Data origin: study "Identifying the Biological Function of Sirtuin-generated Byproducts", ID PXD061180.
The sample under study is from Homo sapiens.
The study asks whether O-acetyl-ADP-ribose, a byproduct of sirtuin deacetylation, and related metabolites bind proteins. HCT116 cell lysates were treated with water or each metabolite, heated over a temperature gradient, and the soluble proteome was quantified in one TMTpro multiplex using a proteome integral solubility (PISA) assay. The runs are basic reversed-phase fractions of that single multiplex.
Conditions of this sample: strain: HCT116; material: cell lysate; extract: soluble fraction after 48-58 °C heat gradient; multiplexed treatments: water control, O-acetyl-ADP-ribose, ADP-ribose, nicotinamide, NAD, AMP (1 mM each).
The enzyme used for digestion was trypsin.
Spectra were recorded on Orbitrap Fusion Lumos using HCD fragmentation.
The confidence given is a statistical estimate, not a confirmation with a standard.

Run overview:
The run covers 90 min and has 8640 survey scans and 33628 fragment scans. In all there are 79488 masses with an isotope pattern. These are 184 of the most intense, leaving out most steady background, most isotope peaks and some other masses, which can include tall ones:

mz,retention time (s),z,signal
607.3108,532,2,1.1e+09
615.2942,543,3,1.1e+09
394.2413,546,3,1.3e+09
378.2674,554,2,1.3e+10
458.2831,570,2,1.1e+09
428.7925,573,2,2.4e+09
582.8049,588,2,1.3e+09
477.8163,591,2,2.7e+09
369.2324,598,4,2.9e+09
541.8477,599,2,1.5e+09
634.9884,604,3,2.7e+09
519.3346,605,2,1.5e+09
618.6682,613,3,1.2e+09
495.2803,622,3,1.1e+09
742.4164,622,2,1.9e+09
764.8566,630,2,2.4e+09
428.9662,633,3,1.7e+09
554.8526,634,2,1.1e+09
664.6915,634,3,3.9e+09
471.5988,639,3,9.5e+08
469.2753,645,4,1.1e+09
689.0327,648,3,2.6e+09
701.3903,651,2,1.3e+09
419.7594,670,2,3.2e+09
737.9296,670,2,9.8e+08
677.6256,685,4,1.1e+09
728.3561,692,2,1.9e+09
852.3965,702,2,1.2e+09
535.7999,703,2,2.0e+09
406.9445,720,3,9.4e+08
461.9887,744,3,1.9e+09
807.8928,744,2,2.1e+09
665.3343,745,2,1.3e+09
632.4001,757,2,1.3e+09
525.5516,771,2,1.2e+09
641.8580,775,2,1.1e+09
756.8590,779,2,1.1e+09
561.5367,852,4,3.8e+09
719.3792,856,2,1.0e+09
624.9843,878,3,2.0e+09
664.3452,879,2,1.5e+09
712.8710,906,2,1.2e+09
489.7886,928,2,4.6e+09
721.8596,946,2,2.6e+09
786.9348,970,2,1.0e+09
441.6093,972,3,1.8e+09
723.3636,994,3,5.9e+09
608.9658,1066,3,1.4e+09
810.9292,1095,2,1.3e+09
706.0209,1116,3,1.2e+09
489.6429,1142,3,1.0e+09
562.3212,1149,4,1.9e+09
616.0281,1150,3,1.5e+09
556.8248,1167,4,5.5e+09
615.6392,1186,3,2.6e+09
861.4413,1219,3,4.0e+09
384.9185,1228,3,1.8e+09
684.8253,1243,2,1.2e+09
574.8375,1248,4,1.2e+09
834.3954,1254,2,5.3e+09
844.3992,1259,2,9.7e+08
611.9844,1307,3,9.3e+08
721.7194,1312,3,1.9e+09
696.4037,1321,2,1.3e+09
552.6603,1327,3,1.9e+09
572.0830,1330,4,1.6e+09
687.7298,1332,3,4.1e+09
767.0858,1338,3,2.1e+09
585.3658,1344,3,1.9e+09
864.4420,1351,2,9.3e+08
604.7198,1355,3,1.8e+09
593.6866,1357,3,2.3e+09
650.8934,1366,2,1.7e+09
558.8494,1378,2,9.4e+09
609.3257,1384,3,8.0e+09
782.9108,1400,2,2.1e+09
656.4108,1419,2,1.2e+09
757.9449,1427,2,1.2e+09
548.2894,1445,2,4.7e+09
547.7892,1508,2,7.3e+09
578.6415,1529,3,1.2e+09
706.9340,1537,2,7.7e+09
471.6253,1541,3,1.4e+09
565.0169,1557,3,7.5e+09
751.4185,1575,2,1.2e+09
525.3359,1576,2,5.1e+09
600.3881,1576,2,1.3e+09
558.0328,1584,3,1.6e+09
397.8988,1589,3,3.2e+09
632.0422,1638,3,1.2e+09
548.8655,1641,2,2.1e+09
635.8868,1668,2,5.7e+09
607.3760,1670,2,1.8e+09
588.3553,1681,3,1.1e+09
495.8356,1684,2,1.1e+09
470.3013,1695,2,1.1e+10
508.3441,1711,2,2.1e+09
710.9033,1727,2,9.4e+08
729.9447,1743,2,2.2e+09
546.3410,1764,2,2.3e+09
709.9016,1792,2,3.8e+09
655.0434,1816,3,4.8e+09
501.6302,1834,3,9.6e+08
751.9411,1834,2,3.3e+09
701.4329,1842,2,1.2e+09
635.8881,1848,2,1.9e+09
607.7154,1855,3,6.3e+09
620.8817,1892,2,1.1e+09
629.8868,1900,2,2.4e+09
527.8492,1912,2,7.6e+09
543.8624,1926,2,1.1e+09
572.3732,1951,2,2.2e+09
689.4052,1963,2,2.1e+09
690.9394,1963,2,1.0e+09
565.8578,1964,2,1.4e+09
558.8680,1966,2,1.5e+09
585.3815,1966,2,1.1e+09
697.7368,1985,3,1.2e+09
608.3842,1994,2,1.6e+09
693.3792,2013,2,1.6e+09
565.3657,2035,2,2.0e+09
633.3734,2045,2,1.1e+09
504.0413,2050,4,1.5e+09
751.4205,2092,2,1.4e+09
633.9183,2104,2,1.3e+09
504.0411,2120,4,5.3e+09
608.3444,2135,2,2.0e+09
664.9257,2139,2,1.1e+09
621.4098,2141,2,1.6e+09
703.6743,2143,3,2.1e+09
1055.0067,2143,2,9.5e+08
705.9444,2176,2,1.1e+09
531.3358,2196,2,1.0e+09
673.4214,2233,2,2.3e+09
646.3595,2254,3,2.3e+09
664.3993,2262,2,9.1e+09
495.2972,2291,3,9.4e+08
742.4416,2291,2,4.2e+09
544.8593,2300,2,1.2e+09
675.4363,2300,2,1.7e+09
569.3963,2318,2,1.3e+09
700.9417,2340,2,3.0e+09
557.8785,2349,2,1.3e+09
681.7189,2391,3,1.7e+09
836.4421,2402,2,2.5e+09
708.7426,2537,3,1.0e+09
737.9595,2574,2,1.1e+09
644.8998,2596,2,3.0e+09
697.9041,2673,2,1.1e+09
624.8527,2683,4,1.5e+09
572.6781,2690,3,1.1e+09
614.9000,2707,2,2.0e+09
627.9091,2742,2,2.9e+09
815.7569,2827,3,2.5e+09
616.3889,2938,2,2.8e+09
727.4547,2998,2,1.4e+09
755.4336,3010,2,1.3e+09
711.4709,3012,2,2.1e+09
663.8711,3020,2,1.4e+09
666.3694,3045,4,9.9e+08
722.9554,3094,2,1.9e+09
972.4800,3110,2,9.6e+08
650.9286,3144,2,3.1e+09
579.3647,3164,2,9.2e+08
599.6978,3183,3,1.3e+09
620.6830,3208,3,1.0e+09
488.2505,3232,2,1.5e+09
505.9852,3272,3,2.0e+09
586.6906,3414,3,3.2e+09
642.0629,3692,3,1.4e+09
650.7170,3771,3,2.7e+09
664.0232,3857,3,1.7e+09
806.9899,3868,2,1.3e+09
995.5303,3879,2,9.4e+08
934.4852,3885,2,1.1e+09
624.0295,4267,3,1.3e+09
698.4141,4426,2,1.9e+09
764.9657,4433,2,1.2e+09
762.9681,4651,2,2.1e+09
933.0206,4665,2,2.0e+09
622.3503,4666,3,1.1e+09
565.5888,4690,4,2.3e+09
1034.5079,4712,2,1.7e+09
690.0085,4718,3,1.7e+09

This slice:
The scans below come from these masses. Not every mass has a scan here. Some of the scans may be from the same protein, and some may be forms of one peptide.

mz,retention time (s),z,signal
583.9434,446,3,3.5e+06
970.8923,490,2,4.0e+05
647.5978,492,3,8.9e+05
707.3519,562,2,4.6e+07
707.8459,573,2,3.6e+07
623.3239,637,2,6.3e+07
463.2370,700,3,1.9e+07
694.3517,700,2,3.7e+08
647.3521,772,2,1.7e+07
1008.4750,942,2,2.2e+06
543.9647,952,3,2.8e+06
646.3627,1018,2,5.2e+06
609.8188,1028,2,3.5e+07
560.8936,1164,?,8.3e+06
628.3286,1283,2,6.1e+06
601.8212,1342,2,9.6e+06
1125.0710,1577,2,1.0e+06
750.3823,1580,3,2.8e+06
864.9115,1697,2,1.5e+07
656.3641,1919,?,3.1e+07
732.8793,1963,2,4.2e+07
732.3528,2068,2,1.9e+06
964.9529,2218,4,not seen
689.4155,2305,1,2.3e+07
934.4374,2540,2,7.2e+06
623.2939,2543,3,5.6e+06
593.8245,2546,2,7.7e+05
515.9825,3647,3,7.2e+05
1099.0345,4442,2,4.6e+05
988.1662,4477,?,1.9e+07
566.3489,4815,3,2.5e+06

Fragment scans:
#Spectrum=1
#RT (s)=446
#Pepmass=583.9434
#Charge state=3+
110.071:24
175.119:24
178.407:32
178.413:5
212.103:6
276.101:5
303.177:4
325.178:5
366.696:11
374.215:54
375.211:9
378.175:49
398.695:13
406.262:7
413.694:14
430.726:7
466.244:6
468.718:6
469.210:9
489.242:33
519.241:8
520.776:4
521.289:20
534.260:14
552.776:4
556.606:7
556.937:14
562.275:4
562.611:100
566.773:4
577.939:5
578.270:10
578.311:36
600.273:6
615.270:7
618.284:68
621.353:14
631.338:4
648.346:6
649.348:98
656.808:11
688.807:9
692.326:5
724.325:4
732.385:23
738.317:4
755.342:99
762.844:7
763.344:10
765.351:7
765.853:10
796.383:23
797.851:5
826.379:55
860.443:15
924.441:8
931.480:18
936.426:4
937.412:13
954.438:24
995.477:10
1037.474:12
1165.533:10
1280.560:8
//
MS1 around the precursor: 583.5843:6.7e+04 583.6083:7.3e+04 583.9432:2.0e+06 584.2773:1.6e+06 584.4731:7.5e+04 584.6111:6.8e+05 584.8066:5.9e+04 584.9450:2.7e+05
Fragment assignments: y1 = 175.119; y2 = 303.177; y3 = 374.215; y4 = 489.242; y5 = 618.284; y6 = 755.342; y6^2 = 378.175; y7 = 826.379; y7^2 = 413.694; y8 = 954.438; y11^2 = 615.270; b1 = 406.262; b2 = 521.289; b3 = 578.311; b4 = 649.348; b5 = 796.383; b6 = 924.441; b7 = 995.477; b8^2 = 566.773; b10^2 = 688.807; b11^2 = 724.325; y5-H2O = 600.273; y6-NH3 = 738.317; y8-H2O = 936.426; y8-NH3 = 937.412; y8-H2O^2 = 468.718; y8-NH3^2 = 469.210; y9-CH4SO = 1037.474; y11-CH4SO = 1165.533; y12-CH4SO = 1280.560; b4-H2O = 631.338; b5-CH4SO = 732.385; b6-CH4SO = 860.443; b7-CH4SO = 931.480; a4 = 621.353; p-CH4SO^3 = 562.611; p-H2O^3 = 577.939; p-NH3^3 = 578.270; internal-M(ox)Q = 276.101; immonium H = 110.071
Best candidate: (tmtpro)-TDGAM(ox)QAHEDAQR 0.99

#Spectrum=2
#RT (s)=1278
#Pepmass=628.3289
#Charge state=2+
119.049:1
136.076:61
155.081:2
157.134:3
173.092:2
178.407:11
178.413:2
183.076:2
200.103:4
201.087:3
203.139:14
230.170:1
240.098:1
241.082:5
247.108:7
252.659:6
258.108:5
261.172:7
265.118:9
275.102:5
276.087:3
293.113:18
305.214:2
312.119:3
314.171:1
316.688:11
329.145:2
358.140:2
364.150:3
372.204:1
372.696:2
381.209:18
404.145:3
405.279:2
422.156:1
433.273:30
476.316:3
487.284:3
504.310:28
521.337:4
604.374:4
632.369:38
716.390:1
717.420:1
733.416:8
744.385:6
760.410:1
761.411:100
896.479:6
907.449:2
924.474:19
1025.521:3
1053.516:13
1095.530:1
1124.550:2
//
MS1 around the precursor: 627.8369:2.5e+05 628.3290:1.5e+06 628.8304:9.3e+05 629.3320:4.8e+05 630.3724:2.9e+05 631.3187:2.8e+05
Fragment assignments: y2 = 203.139; b1 = 433.273; b2 = 504.310; b3 = 632.369; b4 = 761.411; b5 = 924.474; b6 = 1053.516; b7 = 1124.550; y3-H2O = 314.171; b2-NH3 = 487.284; b4-NH3 = 744.385; b5-NH3 = 907.449; a1 = 405.279; a2 = 476.316; a3 = 604.374; a4 = 733.416; a5 = 896.479; a6 = 1025.521; internal-EA-CO = 173.092; internal-EA-H2O = 183.076; internal-AQ = 200.103; internal-EA = 201.087; internal-QE-H2O = 240.098; internal-QE = 258.108; internal-EY-CO = 265.118; internal-EY-H2O = 275.102; internal-EY = 293.113; internal-AQE = 329.145; internal-YEA = 364.150; internal-EYE-H2O = 404.145; internal-EYE = 422.156; immonium Y = 136.076; intact tag = 305.214
Best candidate: (tmtpro)-QAQEYEAL 0.99

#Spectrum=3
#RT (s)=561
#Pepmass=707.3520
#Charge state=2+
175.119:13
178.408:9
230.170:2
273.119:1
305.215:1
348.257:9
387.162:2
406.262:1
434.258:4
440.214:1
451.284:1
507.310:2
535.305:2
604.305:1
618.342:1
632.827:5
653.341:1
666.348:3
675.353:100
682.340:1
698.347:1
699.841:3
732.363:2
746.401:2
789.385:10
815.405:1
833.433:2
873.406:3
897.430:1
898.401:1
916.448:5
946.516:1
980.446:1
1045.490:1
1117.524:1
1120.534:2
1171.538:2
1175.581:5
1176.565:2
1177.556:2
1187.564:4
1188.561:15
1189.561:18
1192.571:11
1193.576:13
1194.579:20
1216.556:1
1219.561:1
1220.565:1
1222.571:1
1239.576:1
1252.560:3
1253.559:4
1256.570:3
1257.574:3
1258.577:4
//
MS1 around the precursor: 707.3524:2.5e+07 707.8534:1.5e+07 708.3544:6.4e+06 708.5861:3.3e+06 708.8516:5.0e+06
Fragment assignments: y1 = 175.119; y5 = 604.305; y6 = 732.363; y8 = 980.446; b1 = 434.258; b2 = 535.305; b3 = 682.340; b5 = 897.430; b8 = 1239.576; y2-NH3 = 273.119; y3-NH3 = 387.162; y7-CH4SO = 815.405; y8-CH4SO = 916.448; b3-CH4SO = 618.342; b4-CH4SO = 746.401; b5-CH4SO = 833.433; b6-CH4SO = 946.516; b8-CH4SO = 1175.581; a1 = 406.262; a2 = 507.310; p-CH4SO^2 = 675.353; p-H2O^2 = 698.347; intact tag = 305.215
Best candidate: (tmtpro)-ETM(ox)QSLNDR 0.90

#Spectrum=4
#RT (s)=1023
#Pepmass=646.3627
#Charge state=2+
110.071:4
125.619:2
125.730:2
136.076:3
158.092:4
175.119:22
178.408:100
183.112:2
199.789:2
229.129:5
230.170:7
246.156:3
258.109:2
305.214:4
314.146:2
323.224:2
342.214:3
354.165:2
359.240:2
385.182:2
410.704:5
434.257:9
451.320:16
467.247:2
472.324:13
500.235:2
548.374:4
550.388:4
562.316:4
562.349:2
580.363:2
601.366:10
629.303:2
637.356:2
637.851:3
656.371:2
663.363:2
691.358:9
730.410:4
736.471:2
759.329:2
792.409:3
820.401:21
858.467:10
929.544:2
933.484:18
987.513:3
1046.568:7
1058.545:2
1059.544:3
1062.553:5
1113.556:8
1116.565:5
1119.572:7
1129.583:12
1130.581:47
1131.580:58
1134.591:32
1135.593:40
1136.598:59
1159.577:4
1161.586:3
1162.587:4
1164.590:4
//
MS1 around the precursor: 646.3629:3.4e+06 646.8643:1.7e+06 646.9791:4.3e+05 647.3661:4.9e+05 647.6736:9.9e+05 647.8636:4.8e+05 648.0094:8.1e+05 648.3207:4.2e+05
Fragment assignments: y1 = 175.119; y2 = 246.156; y3 = 359.240; y4 = 472.324; y5 = 601.366; y6 = 730.410; y7 = 858.467; b1 = 434.257; b2 = 562.316; b3 = 691.358; b4 = 820.401; b5 = 933.484; b6 = 1046.568; y1-NH3 = 158.092; y2-NH3 = 229.129; y3-NH3 = 342.214; a3 = 663.363; a4 = 792.409; p-H2O^2 = 637.356; p-NH3^2 = 637.851; internal-QEEL = 500.235; intact tag = 305.214
Best candidate: (tmtpro)-EQEELLAR 0.99

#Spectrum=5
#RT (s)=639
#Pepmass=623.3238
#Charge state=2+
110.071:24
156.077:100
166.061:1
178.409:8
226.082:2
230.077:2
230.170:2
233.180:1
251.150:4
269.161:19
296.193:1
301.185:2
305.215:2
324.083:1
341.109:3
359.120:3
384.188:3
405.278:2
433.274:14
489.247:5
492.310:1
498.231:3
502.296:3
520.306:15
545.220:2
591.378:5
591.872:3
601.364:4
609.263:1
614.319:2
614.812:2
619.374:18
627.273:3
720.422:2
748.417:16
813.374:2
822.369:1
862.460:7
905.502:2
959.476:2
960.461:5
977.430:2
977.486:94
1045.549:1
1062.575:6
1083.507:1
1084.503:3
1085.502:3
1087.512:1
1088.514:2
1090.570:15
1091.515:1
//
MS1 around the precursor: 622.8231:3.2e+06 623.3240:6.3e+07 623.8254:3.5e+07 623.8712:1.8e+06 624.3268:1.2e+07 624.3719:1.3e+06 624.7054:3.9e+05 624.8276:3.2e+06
Fragment assignments: y1 = 156.077; y2 = 269.161; y3 = 384.188; y4 = 498.231; y5 = 627.273; y7 = 813.374; b1 = 433.274; b2 = 520.306; b3 = 619.374; b4 = 748.417; b5 = 862.460; b6 = 977.486; b7 = 1090.570; y2-H2O = 251.150; y5-H2O = 609.263; b2-H2O = 502.296; b3-H2O = 601.364; b6-H2O = 959.476; b6-NH3 = 960.461; a1 = 405.278; a2 = 492.310; a3 = 591.378; a4 = 720.422; a7 = 1062.575; p-H2O^2 = 614.319; p-NH3^2 = 614.812; internal-ND = 230.077; internal-END-H2O = 341.109; internal-END = 359.120; immonium H = 110.071; intact tag = 305.215
Best candidate: (tmtpro)-QSVENDIH 0.99

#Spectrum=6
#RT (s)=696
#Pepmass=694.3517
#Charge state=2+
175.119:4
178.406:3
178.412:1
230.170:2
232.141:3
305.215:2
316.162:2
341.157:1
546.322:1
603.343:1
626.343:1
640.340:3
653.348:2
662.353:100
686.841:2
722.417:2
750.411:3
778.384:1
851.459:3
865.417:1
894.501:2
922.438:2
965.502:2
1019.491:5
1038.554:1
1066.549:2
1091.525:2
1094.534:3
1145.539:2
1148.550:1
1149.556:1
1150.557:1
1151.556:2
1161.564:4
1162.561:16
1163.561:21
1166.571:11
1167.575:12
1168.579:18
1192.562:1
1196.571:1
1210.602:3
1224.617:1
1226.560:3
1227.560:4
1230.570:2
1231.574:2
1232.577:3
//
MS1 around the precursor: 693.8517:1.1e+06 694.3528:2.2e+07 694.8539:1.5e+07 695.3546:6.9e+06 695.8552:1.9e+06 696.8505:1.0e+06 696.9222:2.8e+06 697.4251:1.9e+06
Fragment assignments: y1 = 175.119; b3 = 546.322; b4 = 603.343; b5 = 750.411; b6 = 851.459; b7 = 965.502; b8 = 1066.549; y7-CH4SO = 778.384; y8-CH4SO = 865.417; y9-CH4SO = 922.438; a5 = 722.417; a8 = 1038.554; p-CH4SO^2 = 662.353; intact tag = 305.215
Best candidate: (tmtpro)-PGSGFTNTM(ox)R 0.90

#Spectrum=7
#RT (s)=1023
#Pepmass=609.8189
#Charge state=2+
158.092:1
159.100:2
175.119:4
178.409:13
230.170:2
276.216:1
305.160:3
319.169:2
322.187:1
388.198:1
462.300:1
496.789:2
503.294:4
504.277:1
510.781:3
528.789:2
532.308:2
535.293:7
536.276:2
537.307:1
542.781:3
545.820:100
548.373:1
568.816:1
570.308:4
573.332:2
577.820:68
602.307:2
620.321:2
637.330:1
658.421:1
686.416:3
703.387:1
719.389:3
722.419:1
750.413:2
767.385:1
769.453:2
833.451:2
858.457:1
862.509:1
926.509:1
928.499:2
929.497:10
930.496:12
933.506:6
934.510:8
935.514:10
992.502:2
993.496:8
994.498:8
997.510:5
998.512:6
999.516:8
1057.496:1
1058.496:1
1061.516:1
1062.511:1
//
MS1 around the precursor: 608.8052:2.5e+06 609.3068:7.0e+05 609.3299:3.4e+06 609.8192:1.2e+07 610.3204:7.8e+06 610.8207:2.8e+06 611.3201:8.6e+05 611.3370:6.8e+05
Fragment assignments: y1 = 175.119; y2 = 322.187; y6 = 767.385; b3 = 637.330; b4 = 750.413; y1-NH3 = 158.092; y2-NH3 = 305.160; y6-CH4SO = 703.387; b3-CH4SO = 573.332; b4-CH4SO = 686.416; b5-CH4SO = 833.451; a4 = 722.419; p-CH4SO^2 = 577.820
Best candidate: (tmtpro)-M(ox)QGLM(ox)FR 0.90

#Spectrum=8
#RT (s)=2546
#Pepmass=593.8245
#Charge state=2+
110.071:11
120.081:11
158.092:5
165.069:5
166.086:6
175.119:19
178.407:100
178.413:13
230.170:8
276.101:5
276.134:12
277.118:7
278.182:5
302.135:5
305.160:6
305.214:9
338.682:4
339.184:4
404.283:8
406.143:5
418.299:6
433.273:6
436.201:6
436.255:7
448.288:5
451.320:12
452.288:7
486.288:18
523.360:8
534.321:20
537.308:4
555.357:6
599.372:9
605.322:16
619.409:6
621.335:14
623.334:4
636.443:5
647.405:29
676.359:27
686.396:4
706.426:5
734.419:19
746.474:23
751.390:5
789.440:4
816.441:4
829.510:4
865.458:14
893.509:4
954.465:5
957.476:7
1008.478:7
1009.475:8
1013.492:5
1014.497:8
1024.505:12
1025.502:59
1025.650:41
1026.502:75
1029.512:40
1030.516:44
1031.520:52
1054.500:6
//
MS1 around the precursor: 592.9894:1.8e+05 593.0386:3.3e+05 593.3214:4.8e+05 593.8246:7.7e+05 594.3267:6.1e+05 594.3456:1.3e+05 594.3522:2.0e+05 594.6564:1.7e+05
Fragment assignments: y1 = 175.119; y5 = 623.334; y6 = 751.390; b1 = 436.255; b3 = 621.335; b4 = 734.419; b5 = 865.458; y1-NH3 = 158.092; y2-NH3 = 305.160; y3-NH3 = 436.201; a4 = 706.426; immonium F = 120.081; intact tag = 305.214
Best candidate: (tmtpro)-MQGLMFR 0.90

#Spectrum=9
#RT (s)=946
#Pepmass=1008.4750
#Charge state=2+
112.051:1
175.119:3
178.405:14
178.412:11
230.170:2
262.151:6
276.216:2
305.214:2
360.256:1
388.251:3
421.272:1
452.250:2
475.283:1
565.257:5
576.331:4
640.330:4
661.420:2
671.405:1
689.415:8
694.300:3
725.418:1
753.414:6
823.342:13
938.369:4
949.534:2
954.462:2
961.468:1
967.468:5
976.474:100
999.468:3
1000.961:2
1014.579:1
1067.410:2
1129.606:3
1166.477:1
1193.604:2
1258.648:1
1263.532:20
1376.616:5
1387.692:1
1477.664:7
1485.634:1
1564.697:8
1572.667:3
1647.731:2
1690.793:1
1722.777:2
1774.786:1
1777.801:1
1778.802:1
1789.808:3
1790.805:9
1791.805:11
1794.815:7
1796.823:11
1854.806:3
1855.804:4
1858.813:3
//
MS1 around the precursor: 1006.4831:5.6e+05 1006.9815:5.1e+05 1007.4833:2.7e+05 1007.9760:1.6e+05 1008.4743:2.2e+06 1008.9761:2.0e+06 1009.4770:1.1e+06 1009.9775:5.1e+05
Fragment assignments: y1 = 175.119; y2 = 262.151; y5 = 565.257; y6 = 694.300; y7 = 823.342; y8 = 938.369; y9 = 1067.410; y10 = 1166.477; y11 = 1263.532; y12 = 1376.616; y13 = 1477.664; y14 = 1564.697; b1 = 452.250; b3 = 640.330; b4 = 753.414; b6 = 949.534; b8 = 1193.604; b2-CH4SO = 475.283; b3-CH4SO = 576.331; b4-CH4SO = 689.415; b7-CH4SO = 1014.579; b8-CH4SO = 1129.606; b9-CH4SO = 1258.648; b10-CH4SO = 1387.692; b13-CH4SO = 1690.793; a4 = 725.418; p-CH4SO^2 = 976.474; p-H2O^2 = 999.468; intact tag = 305.214
Best candidate: (tmtpro)-M(ox)STLPVEDEESSESR 0.99

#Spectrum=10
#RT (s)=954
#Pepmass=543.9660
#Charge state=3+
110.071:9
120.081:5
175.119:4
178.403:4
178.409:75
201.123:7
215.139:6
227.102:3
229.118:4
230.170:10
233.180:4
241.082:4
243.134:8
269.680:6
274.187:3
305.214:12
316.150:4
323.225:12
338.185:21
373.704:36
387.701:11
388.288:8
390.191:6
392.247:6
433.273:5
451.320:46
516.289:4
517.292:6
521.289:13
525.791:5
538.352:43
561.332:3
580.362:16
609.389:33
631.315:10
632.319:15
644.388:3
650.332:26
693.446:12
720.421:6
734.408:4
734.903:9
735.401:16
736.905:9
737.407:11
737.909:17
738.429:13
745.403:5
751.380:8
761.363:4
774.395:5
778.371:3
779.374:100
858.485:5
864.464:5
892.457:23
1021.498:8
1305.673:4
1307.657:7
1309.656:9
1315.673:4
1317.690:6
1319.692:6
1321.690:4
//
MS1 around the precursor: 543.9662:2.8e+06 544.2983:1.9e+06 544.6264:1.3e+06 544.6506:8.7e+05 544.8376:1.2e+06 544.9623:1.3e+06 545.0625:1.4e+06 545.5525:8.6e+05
Fragment assignments: y1 = 451.320; y2 = 538.352; y2^2 = 269.680; y3 = 609.389; y4 = 738.429; b1 = 392.247; b2 = 521.289; b3 = 650.332; b4 = 779.374; b5 = 892.457; b6 = 1021.498; y4-H2O = 720.421; b3-H2O = 632.319; b4-H2O = 761.363; a4 = 751.380; a5 = 864.464; internal-EL-CO = 215.139; internal-EL = 243.134; intact tag = 305.214
Best candidate: (tmtpro)-SEEELEASK(tmtpro) 0.99

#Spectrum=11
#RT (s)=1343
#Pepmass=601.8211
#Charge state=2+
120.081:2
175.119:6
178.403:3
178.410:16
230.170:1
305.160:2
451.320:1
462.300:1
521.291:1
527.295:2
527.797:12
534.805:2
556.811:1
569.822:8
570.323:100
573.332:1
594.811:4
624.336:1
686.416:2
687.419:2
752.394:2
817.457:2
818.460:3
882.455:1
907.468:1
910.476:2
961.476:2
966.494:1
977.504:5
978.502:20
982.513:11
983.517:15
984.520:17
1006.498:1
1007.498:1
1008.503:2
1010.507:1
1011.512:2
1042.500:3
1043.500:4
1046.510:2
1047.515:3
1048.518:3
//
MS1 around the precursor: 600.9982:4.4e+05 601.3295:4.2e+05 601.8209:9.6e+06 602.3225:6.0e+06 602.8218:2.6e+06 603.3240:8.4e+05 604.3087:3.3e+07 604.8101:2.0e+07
Fragment assignments: y1 = 175.119; y2-NH3 = 305.160; b3-CH4SO = 573.332; b4-CH4SO = 686.416; b5-CH4SO = 817.457; b6-H2O = 1010.507; b6-NH3 = 1011.512; p-CH4SO^2 = 569.822; immonium F = 120.081
Best candidate: (tmtpro)-M(ox)QGLMFR 0.50; else (tmtpro)-MQGLM(ox)FR 0.10
The fragments leave the site open.

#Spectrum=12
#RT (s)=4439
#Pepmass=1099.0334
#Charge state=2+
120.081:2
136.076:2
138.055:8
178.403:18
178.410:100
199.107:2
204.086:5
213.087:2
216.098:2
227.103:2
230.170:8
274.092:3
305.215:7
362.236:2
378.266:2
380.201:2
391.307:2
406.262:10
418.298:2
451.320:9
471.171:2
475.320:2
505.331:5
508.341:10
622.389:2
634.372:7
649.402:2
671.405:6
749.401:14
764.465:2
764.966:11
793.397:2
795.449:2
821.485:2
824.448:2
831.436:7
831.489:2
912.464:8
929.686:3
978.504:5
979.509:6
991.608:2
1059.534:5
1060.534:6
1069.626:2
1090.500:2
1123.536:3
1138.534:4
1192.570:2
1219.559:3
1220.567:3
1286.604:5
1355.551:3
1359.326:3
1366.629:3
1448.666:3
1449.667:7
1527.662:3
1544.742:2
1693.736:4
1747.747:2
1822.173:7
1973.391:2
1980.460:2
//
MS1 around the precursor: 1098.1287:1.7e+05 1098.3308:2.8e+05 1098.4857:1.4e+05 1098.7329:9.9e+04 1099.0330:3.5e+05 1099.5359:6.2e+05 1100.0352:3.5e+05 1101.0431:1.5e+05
Fragment assignments: y1 = 451.320; y2 = 508.341; y3 = 671.405; y4 = 831.436; y5 = 978.504; y6 = 1138.534; y8 = 1448.666; b1 = 406.262; b2 = 505.331; b3 = 634.372; b4 = 749.401; b5 = 912.464; b6 = 1059.534; b7 = 1219.559; b8 = 1366.629; a1 = 378.266; internal-YFC(cam) = 471.171; immonium F = 120.081; immonium Y = 136.076; intact tag = 305.215; y5 M+1 = 979.509; b6 M+1 = 1060.534; b7 M+1 = 1220.567
Best candidate: (tmtpro)-TVEDYFC(cam)FC(cam)YGK(tmtpro) 0.99

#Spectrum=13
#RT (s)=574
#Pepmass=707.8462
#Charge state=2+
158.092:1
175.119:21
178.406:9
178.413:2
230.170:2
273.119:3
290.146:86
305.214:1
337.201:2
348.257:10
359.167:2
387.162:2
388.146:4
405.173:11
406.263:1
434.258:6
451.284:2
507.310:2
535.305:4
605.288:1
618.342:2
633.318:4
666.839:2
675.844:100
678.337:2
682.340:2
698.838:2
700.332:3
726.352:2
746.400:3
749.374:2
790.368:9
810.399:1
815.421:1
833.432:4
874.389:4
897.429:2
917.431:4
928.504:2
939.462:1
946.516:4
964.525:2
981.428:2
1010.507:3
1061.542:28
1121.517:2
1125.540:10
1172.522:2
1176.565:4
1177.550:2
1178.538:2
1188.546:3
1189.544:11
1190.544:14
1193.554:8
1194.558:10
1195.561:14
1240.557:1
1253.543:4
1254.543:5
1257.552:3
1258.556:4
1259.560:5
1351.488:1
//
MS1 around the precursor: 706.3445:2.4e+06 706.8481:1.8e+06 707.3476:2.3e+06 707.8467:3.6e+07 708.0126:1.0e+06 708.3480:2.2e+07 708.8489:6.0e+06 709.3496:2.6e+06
Relative to scan 3, this peptide measures about 0.99 Da heavier. Shared peaks include that scan's b1, b2, b3, b5 and y1. Moved by the same mass: that scan's b8 to 1240.557, y5 to 605.288, y8 to 981.428.
Fragment assignments: y1 = 175.119; y2 = 290.146; y3 = 405.173; y5 = 605.288; y8 = 981.428; b1 = 434.258; b2 = 535.305; b3 = 682.340; b4 = 810.399; b5 = 897.429; b6 = 1010.507; b7 = 1125.540; b8 = 1240.557; y1-NH3 = 158.092; y2-NH3 = 273.119; y3-H2O = 387.162; y3-NH3 = 388.146; y8-CH4SO = 917.431; b3-CH4SO = 618.342; b4-CH4SO = 746.400; b5-CH4SO = 833.432; b6-CH4SO = 946.516; b7-CH4SO = 1061.542; b8-CH4SO = 1176.565; a1 = 406.263; a2 = 507.310; p-CH4SO^2 = 675.844; p-H2O^2 = 698.838; intact tag = 305.214
Best candidate: (tmtpro)-ETM(ox)QSLN(deam)DR 0.99

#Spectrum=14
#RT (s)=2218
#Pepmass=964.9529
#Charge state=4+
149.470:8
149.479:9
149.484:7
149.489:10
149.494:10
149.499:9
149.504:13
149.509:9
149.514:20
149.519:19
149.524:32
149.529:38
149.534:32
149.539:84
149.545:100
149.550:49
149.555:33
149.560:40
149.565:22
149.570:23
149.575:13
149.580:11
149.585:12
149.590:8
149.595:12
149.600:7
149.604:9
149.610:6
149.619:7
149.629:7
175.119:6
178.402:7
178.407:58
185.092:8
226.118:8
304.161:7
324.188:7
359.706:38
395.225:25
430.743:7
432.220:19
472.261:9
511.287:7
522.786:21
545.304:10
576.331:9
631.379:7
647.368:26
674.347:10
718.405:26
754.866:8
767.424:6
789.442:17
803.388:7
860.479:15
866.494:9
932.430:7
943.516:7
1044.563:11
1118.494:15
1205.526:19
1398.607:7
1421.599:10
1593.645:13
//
Fragment assignments: y1 = 175.119; y2 = 304.161; y4 = 432.220; y5 = 545.304; y6 = 674.347; y7 = 803.388; y8 = 932.430; y10 = 1118.494; y11 = 1205.526; y13 = 1421.599; y15 = 1593.645; b3 = 576.331; b4 = 647.368; b5 = 718.405; b6 = 789.442; b7 = 860.479; b8-H2O = 943.516; b9-H2O = 1044.563; internal-PTAGAL = 511.287
Best candidate: (tmtpro)-EAAAAAATTPAPTAGALYSGSEGDSESGEEEELGAER 0.90

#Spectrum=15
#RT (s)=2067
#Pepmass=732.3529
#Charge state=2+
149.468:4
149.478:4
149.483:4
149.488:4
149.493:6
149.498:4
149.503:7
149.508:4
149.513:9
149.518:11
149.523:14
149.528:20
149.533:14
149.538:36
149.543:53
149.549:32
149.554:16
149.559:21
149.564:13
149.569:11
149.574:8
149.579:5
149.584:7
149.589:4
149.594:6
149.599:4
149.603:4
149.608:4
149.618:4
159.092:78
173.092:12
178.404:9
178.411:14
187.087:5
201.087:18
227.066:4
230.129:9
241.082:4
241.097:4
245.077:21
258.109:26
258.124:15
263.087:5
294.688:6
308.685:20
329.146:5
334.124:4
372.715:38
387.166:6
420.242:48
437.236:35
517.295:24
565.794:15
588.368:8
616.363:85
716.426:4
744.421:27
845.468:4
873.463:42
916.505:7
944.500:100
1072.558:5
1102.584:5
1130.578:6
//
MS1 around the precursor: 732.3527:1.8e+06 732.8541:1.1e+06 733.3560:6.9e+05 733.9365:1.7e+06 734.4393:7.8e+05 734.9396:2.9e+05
Fragment assignments: y2 = 263.087; y3 = 334.124; b1 = 420.242; b2 = 517.295; b3 = 616.363; b4 = 744.421; b5 = 873.463; b6 = 944.500; b7 = 1130.578; y2-H2O = 245.077; a3 = 588.368; a4 = 716.426; a5 = 845.468; a6 = 916.505; a7 = 1102.584; internal-EA-CO = 173.092; internal-EA = 201.087; internal-AW-CO = 230.129; internal-QE = 258.109; internal-AW = 258.124; internal-QEA = 329.146; internal-EAW = 387.166; immonium W = 159.092
Best candidate: (tmtpro)-DPVQEAWAED 0.99

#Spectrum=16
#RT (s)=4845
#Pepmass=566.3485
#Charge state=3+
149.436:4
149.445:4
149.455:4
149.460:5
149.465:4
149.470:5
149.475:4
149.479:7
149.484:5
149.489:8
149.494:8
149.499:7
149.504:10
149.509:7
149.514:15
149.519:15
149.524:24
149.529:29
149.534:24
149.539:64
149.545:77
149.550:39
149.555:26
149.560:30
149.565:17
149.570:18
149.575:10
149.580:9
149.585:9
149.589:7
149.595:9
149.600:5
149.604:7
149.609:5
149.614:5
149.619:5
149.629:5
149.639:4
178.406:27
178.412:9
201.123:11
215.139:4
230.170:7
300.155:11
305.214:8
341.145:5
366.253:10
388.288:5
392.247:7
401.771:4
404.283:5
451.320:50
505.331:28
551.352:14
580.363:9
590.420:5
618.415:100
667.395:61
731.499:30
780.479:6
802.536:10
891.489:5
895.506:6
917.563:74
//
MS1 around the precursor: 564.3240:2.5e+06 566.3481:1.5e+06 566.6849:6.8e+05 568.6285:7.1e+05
Fragment assignments: y1 = 451.320; y3 = 667.395; y4 = 780.479; y5 = 895.506; b1 = 392.247; b2 = 505.331; b3 = 618.415; b4 = 731.499; b5 = 802.536; b6 = 917.563; a3 = 590.420; internal-LAD = 300.155; intact tag = 305.214
Best candidate: (tmtpro)-SLLLADITDK(tmtpro) 0.99

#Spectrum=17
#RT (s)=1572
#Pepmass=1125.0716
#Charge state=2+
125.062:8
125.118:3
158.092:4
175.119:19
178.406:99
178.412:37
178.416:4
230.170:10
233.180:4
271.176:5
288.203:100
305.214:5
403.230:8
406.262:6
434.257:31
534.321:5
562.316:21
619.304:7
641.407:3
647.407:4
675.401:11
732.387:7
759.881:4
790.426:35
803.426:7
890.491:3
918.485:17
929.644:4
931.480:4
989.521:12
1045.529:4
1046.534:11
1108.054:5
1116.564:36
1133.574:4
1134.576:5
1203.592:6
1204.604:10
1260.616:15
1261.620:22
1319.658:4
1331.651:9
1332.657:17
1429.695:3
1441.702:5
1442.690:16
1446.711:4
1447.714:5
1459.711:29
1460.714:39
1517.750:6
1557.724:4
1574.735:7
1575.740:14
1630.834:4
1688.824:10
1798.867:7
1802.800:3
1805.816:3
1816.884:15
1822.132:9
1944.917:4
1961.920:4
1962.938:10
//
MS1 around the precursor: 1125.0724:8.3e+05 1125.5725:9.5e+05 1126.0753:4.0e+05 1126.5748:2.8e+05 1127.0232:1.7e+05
Fragment assignments: y1 = 175.119; y2 = 288.203; y3 = 403.230; y5 = 619.304; y6 = 732.387; y7 = 803.426; y8 = 931.480; y9 = 1045.529; y10 = 1116.564; y11 = 1203.592; y12 = 1260.616; y13 = 1331.651; y14 = 1459.711; y15 = 1574.735; b1 = 434.257; b2 = 562.316; b3 = 675.401; b4 = 790.426; b5 = 918.485; b6 = 989.521; b7 = 1046.534; b8 = 1133.574; b9 = 1204.604; b11 = 1446.711; b12 = 1517.750; b13 = 1630.834; b16 = 1961.920; y1-NH3 = 158.092; y2-NH3 = 271.176; y14-H2O = 1441.702; y14-NH3 = 1442.690; y15-NH3 = 1557.724; y17-NH3 = 1798.867; b11-NH3 = 1429.695; b16-NH3 = 1944.917; a1 = 406.262; a2 = 534.321; a3 = 647.407; a5 = 890.491; intact tag = 305.214; b8 M+1 = 1134.576; y12 M+1 = 1261.620; b11 M+1 = 1447.714; y14 M+1 = 1460.714
Best candidate: (tmtpro)-EQLDQAGSANQALSEDIR 0.99

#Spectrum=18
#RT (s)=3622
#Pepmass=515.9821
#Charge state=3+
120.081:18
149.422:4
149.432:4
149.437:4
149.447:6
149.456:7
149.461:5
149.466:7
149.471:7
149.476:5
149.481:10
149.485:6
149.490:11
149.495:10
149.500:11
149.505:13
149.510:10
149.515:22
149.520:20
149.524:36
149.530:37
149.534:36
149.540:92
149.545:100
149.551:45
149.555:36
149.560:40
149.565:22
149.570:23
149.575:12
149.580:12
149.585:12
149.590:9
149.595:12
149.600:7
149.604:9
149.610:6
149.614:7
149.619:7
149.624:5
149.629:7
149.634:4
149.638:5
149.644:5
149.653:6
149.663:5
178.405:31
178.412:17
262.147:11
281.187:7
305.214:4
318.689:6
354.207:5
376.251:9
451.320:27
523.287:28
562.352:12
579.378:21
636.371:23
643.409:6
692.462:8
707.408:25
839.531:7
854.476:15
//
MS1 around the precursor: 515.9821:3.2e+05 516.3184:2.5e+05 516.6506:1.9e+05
Fragment assignments: y1 = 451.320; y2 = 579.378; y3 = 692.462; y4 = 839.531; b1 = 376.251; b2 = 523.287; b3 = 636.371; b4 = 707.408; b5 = 854.476; y2-NH3 = 562.352; b4-CH4SO = 643.409; immonium F = 120.081; intact tag = 305.214
Best candidate: (tmtpro)-AM(ox)LAFLQK(tmtpro) 0.99

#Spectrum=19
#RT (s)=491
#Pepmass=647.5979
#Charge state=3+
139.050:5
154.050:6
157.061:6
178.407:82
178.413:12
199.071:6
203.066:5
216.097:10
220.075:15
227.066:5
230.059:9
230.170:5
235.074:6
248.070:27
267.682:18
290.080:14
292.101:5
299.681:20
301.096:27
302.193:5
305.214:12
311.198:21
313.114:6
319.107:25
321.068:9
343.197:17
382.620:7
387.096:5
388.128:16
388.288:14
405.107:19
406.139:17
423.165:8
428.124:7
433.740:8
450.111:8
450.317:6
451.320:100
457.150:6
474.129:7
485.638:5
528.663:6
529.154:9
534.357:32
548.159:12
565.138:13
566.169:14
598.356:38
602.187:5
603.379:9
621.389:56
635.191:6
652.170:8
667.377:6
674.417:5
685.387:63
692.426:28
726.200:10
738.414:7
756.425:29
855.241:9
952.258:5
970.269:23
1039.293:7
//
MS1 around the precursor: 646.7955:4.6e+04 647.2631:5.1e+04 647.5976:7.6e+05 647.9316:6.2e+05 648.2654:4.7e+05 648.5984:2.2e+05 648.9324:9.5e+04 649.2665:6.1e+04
Fragment assignments: y1 = 451.320; y2 = 598.356; y2^2 = 299.681; y3 = 685.387; y3^2 = 343.197; y4 = 756.425; b2 = 248.070; b3 = 319.107; b4 = 406.139; b5 = 566.169; b6 = 726.200; b7 = 855.241; b8 = 970.269; y2-CH4SO = 534.357; y2-CH4SO^2 = 267.682; y3-CH4SO = 621.389; y3-H2O = 667.377; y3-CH4SO^2 = 311.198; y4-CH4SO = 692.426; y4-H2O = 738.414; y5-H2O^2 = 433.740; b2-H2O = 230.059; b3-H2O = 301.096; b4-H2O = 388.128; b5-H2O = 548.159; b8-H2O = 952.258; b9-H2O = 1039.293; a2 = 220.075; internal-DS = 203.066; internal-SQ = 216.097; internal-SM(ox) = 235.074; internal-C(cam)E = 290.080; internal-C(cam)C(cam) = 321.068; internal-C(cam)ED-H2O = 387.096; internal-C(cam)ED = 405.107; internal-C(cam)C(cam)E = 450.111; internal-C(cam)C(cam)ED = 565.138; intact tag = 305.214
Best candidate: C(cam)SASC(cam)C(cam)EDSQASM(ox)K(tmtpro) 0.99

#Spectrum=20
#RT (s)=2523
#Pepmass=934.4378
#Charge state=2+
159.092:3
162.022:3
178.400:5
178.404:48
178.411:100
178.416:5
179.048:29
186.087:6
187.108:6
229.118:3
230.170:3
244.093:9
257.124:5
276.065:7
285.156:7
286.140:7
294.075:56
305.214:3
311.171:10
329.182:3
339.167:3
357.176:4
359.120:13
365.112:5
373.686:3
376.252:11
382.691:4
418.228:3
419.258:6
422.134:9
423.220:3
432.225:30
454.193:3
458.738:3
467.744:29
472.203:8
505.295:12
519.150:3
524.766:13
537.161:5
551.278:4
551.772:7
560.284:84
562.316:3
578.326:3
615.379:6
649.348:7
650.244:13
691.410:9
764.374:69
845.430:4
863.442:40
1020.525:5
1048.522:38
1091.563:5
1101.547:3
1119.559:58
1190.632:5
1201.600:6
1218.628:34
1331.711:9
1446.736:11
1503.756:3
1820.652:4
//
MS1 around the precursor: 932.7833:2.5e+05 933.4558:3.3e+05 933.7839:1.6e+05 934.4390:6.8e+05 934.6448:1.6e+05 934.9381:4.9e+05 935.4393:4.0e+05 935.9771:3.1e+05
Fragment assignments: y1 = 179.048; y2 = 294.075; y3 = 365.112; y4 = 422.134; y5 = 537.161; y6 = 650.244; b1 = 376.252; b2 = 505.295; b3 = 562.316; b4 = 649.348; b5 = 764.374; b6 = 863.442; b8 = 1048.522; b9 = 1119.559; b10 = 1218.628; b11 = 1331.711; b12 = 1446.736; b13 = 1503.756; y2-H2O = 276.065; y5-H2O = 519.150; b6-H2O = 845.430; b9-H2O = 1101.547; b10-NH3 = 1201.600; a8 = 1020.525; a9 = 1091.563; a10 = 1190.632; internal-AN = 186.087; internal-LD = 229.118; internal-DGA = 244.093; internal-ANA = 257.124; internal-VAN = 285.156; internal-DVA = 286.140; internal-LDGA = 357.176; internal-DGAD = 359.120; intact tag = 305.214
Best candidate: (tmtpro)-AEGSDVANAVLDGADC(cam) 0.99

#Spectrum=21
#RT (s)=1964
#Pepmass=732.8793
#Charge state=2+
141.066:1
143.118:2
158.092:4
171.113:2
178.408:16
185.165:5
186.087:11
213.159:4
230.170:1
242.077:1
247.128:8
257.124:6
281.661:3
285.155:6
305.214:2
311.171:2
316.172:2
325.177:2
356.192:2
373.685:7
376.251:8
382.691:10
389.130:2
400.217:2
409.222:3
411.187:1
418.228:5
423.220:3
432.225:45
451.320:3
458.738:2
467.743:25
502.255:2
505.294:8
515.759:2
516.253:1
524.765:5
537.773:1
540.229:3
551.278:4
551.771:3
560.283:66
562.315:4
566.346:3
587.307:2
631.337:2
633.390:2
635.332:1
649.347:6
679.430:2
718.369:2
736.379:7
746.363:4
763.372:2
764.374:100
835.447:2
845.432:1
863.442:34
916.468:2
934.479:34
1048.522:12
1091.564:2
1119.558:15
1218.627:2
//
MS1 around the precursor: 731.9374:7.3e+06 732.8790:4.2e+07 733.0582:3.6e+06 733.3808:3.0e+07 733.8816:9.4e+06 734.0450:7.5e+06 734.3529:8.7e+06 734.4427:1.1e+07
Against scan 20, this peptide measures about 403.12 Da lighter. The peaks in common include scan 20's b2, b3, b4, b5, b6, b8, b9 and b10. Shifted by that mass: scan 20's y6 to 247.128 (y2 here).
Fragment assignments: y2 = 247.128; b1 = 376.251; b2 = 505.294; b3 = 562.315; b4 = 649.347; b5 = 764.374; b6 = 863.442; b7 = 934.479; b8 = 1048.522; b9 = 1119.558; b10 = 1218.627; b4-H2O = 631.337; b5-H2O = 746.363; b6-H2O = 845.432; b7-H2O = 916.468; a5 = 736.379; a6 = 835.447; a9 = 1091.564; internal-VA-CO = 143.118; internal-AN-CO = 158.092; internal-VA = 171.113; internal-VL-CO = 185.165; internal-AN = 186.087; internal-VL = 213.159; internal-ANA = 257.124; internal-VAN = 285.155; internal-VANA = 356.192; internal-EGSD = 389.130; intact tag = 305.214
Best candidate: (tmtpro)-AEGSDVANAVLD 0.99

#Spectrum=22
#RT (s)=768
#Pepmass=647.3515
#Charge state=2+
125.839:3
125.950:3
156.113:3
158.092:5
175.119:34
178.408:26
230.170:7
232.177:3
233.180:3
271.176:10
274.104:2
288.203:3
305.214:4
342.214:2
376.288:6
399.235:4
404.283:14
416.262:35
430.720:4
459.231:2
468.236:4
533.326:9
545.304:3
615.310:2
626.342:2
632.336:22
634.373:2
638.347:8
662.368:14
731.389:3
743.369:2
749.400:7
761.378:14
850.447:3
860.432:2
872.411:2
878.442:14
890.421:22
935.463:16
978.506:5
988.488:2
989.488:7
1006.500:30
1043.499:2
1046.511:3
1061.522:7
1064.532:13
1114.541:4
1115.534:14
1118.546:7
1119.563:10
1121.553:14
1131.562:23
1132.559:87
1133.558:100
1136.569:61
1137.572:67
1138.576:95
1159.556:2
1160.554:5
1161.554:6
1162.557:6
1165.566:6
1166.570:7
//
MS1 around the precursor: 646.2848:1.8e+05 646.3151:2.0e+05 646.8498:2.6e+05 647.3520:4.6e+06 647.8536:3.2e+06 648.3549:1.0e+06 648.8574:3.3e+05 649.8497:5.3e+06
Fragment assignments: y1 = 175.119; y2 = 288.203; y4 = 416.262; y5 = 545.304; y6 = 632.336; y7 = 761.378; y8 = 890.421; b1 = 404.283; b2 = 533.326; b3 = 662.368; b4 = 749.400; b5 = 878.442; b6 = 935.463; b7 = 1006.500; y1-NH3 = 158.092; y2-NH3 = 271.176; y3-NH3 = 342.214; y4-NH3 = 399.235; y6-NH3 = 615.310; y7-H2O = 743.369; y8-H2O = 872.411; b4-H2O = 731.389; b5-H2O = 860.432; b7-H2O = 988.488; a1 = 376.288; a3 = 634.373; a5 = 850.447; a7 = 978.506; p-H2O^2 = 638.347; internal-SEG = 274.104; intact tag = 305.214
Best candidate: (tmtpro)-VEESEGALR 0.99

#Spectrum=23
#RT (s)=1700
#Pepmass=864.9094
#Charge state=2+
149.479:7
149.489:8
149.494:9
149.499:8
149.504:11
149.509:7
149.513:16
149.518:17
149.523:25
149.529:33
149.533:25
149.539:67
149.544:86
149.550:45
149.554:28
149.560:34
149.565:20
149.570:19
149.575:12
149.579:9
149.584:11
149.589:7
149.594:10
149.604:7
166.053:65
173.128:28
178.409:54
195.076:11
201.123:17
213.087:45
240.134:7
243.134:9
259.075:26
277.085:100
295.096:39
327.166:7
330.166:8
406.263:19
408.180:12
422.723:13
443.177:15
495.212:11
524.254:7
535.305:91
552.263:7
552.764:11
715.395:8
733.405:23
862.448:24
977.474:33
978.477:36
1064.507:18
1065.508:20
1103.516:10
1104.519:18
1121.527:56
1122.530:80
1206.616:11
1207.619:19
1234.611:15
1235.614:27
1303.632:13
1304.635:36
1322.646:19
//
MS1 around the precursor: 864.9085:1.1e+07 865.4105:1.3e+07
Fragment assignments: y1 = 166.053; y2 = 295.096; y3 = 408.180; y4 = 495.212; b1 = 406.263; b2 = 535.305; b4 = 733.405; b5 = 862.448; b6 = 977.474; b7 = 1064.507; b8 = 1121.527; b9 = 1234.611; y2-H2O = 277.085; b4-H2O = 715.395; b8-H2O = 1103.516; b10-H2O = 1303.632; a9 = 1206.616; internal-SLE = 330.166; internal-PTED = 443.177; b6 M+1 = 978.477; b7 M+1 = 1065.508
Best candidate: (tmtpro)-TEPTEDSGISLEM(ox) 0.99

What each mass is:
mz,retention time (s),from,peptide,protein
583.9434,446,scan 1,(tmtpro)-TDGAM(ox)QAHEDAQR,CROCC
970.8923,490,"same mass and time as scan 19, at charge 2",C(cam)SASC(cam)C(cam)EDSQASM(ox)K(tmtpro),FAM136A
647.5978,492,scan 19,C(cam)SASC(cam)C(cam)EDSQASM(ox)K(tmtpro),FAM136A
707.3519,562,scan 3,(tmtpro)-ETM(ox)QSLNDR,KRT18 (or a close relative)
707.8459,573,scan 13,(tmtpro)-ETM(ox)QSLN(deam)DR,KRT18 (or a close relative)
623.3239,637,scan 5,(tmtpro)-QSVENDIH,KRT18 (or a close relative)
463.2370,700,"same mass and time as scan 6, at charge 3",(tmtpro)-PGSGFTNTM(ox)R,PKM
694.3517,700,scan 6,(tmtpro)-PGSGFTNTM(ox)R,PKM
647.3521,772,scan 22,(tmtpro)-VEESEGALR,CROCC
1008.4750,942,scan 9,(tmtpro)-M(ox)STLPVEDEESSESR,GTF2I
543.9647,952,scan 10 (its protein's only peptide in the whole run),(tmtpro)-SEEELEASK(tmtpro),MICAL3 (rests on one peptide)
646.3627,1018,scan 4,(tmtpro)-EQEELLAR,CROCC
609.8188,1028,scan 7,(tmtpro)-M(ox)QGLM(ox)FR,FAM136A
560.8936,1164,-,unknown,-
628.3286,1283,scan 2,(tmtpro)-QAQEYEAL,KRT18 (or a close relative)
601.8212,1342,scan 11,(tmtpro)-M(ox)QGLMFR (only a guess),"FAM136A, if the peptide is right"
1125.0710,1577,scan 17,(tmtpro)-EQLDQAGSANQALSEDIR,CROCC
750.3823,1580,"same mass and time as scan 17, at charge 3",(tmtpro)-EQLDQAGSANQALSEDIR,CROCC
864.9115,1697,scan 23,(tmtpro)-TEPTEDSGISLEM(ox),GTF2I
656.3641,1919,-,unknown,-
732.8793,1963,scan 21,(tmtpro)-AEGSDVANAVLD,PKM
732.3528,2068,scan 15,(tmtpro)-DPVQEAWAED,PKM
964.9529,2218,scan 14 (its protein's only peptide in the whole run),(tmtpro)-EAAAAAATTPAPTAGALYSGSEGDSESGEEEELGAER,SRF (rests on one peptide)
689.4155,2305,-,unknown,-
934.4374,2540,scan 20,(tmtpro)-AEGSDVANAVLDGADC(cam),PKM
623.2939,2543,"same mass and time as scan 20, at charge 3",(tmtpro)-AEGSDVANAVLDGADC(cam),PKM
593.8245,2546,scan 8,(tmtpro)-MQGLMFR,FAM136A
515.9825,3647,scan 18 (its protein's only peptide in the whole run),(tmtpro)-AM(ox)LAFLQK(tmtpro),PAFAH2 (rests on one peptide)
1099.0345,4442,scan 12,(tmtpro)-TVEDYFC(cam)FC(cam)YGK(tmtpro),GTF2I
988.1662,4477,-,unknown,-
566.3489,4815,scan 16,(tmtpro)-SLLLADITDK(tmtpro),GDA

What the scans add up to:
- Scans 1, 4, 17 and 22: 4 peptides of Rootletin (CROCC, Q5TZA2). These scans cover residues 241-258, 577-589, 1023-1030 and 1717-1725 of its 2017 residues.
- Scans 2, 3, 5 and 13: 3 peptides of Keratin, type I cytoskeletal 18 (KRT18, P05783). These scans cover residues 82-90, 176-183 and 359-366 of its 430 residues. 1 of the peptides could also come from a close relative.
- Scans 6, 15, 20 and 21: 4 peptides of Pyruvate kinase PKM (PKM, P14618). These scans cover residues 343-358, 476-485 and 517-526 of its 531 residues.
- Scans 7, 8 and 19: 2 peptides of Protein FAM136A (FAM136A, Q96C01). These scans cover residues 28-48 of its 138 residues. Scan 11 may belong here too.
- Scans 9, 12 and 23: 3 peptides of General transcription factor II-I (GTF2I, P78347). These scans cover residues 6-20, 115-126 and 222-234 of its 998 residues.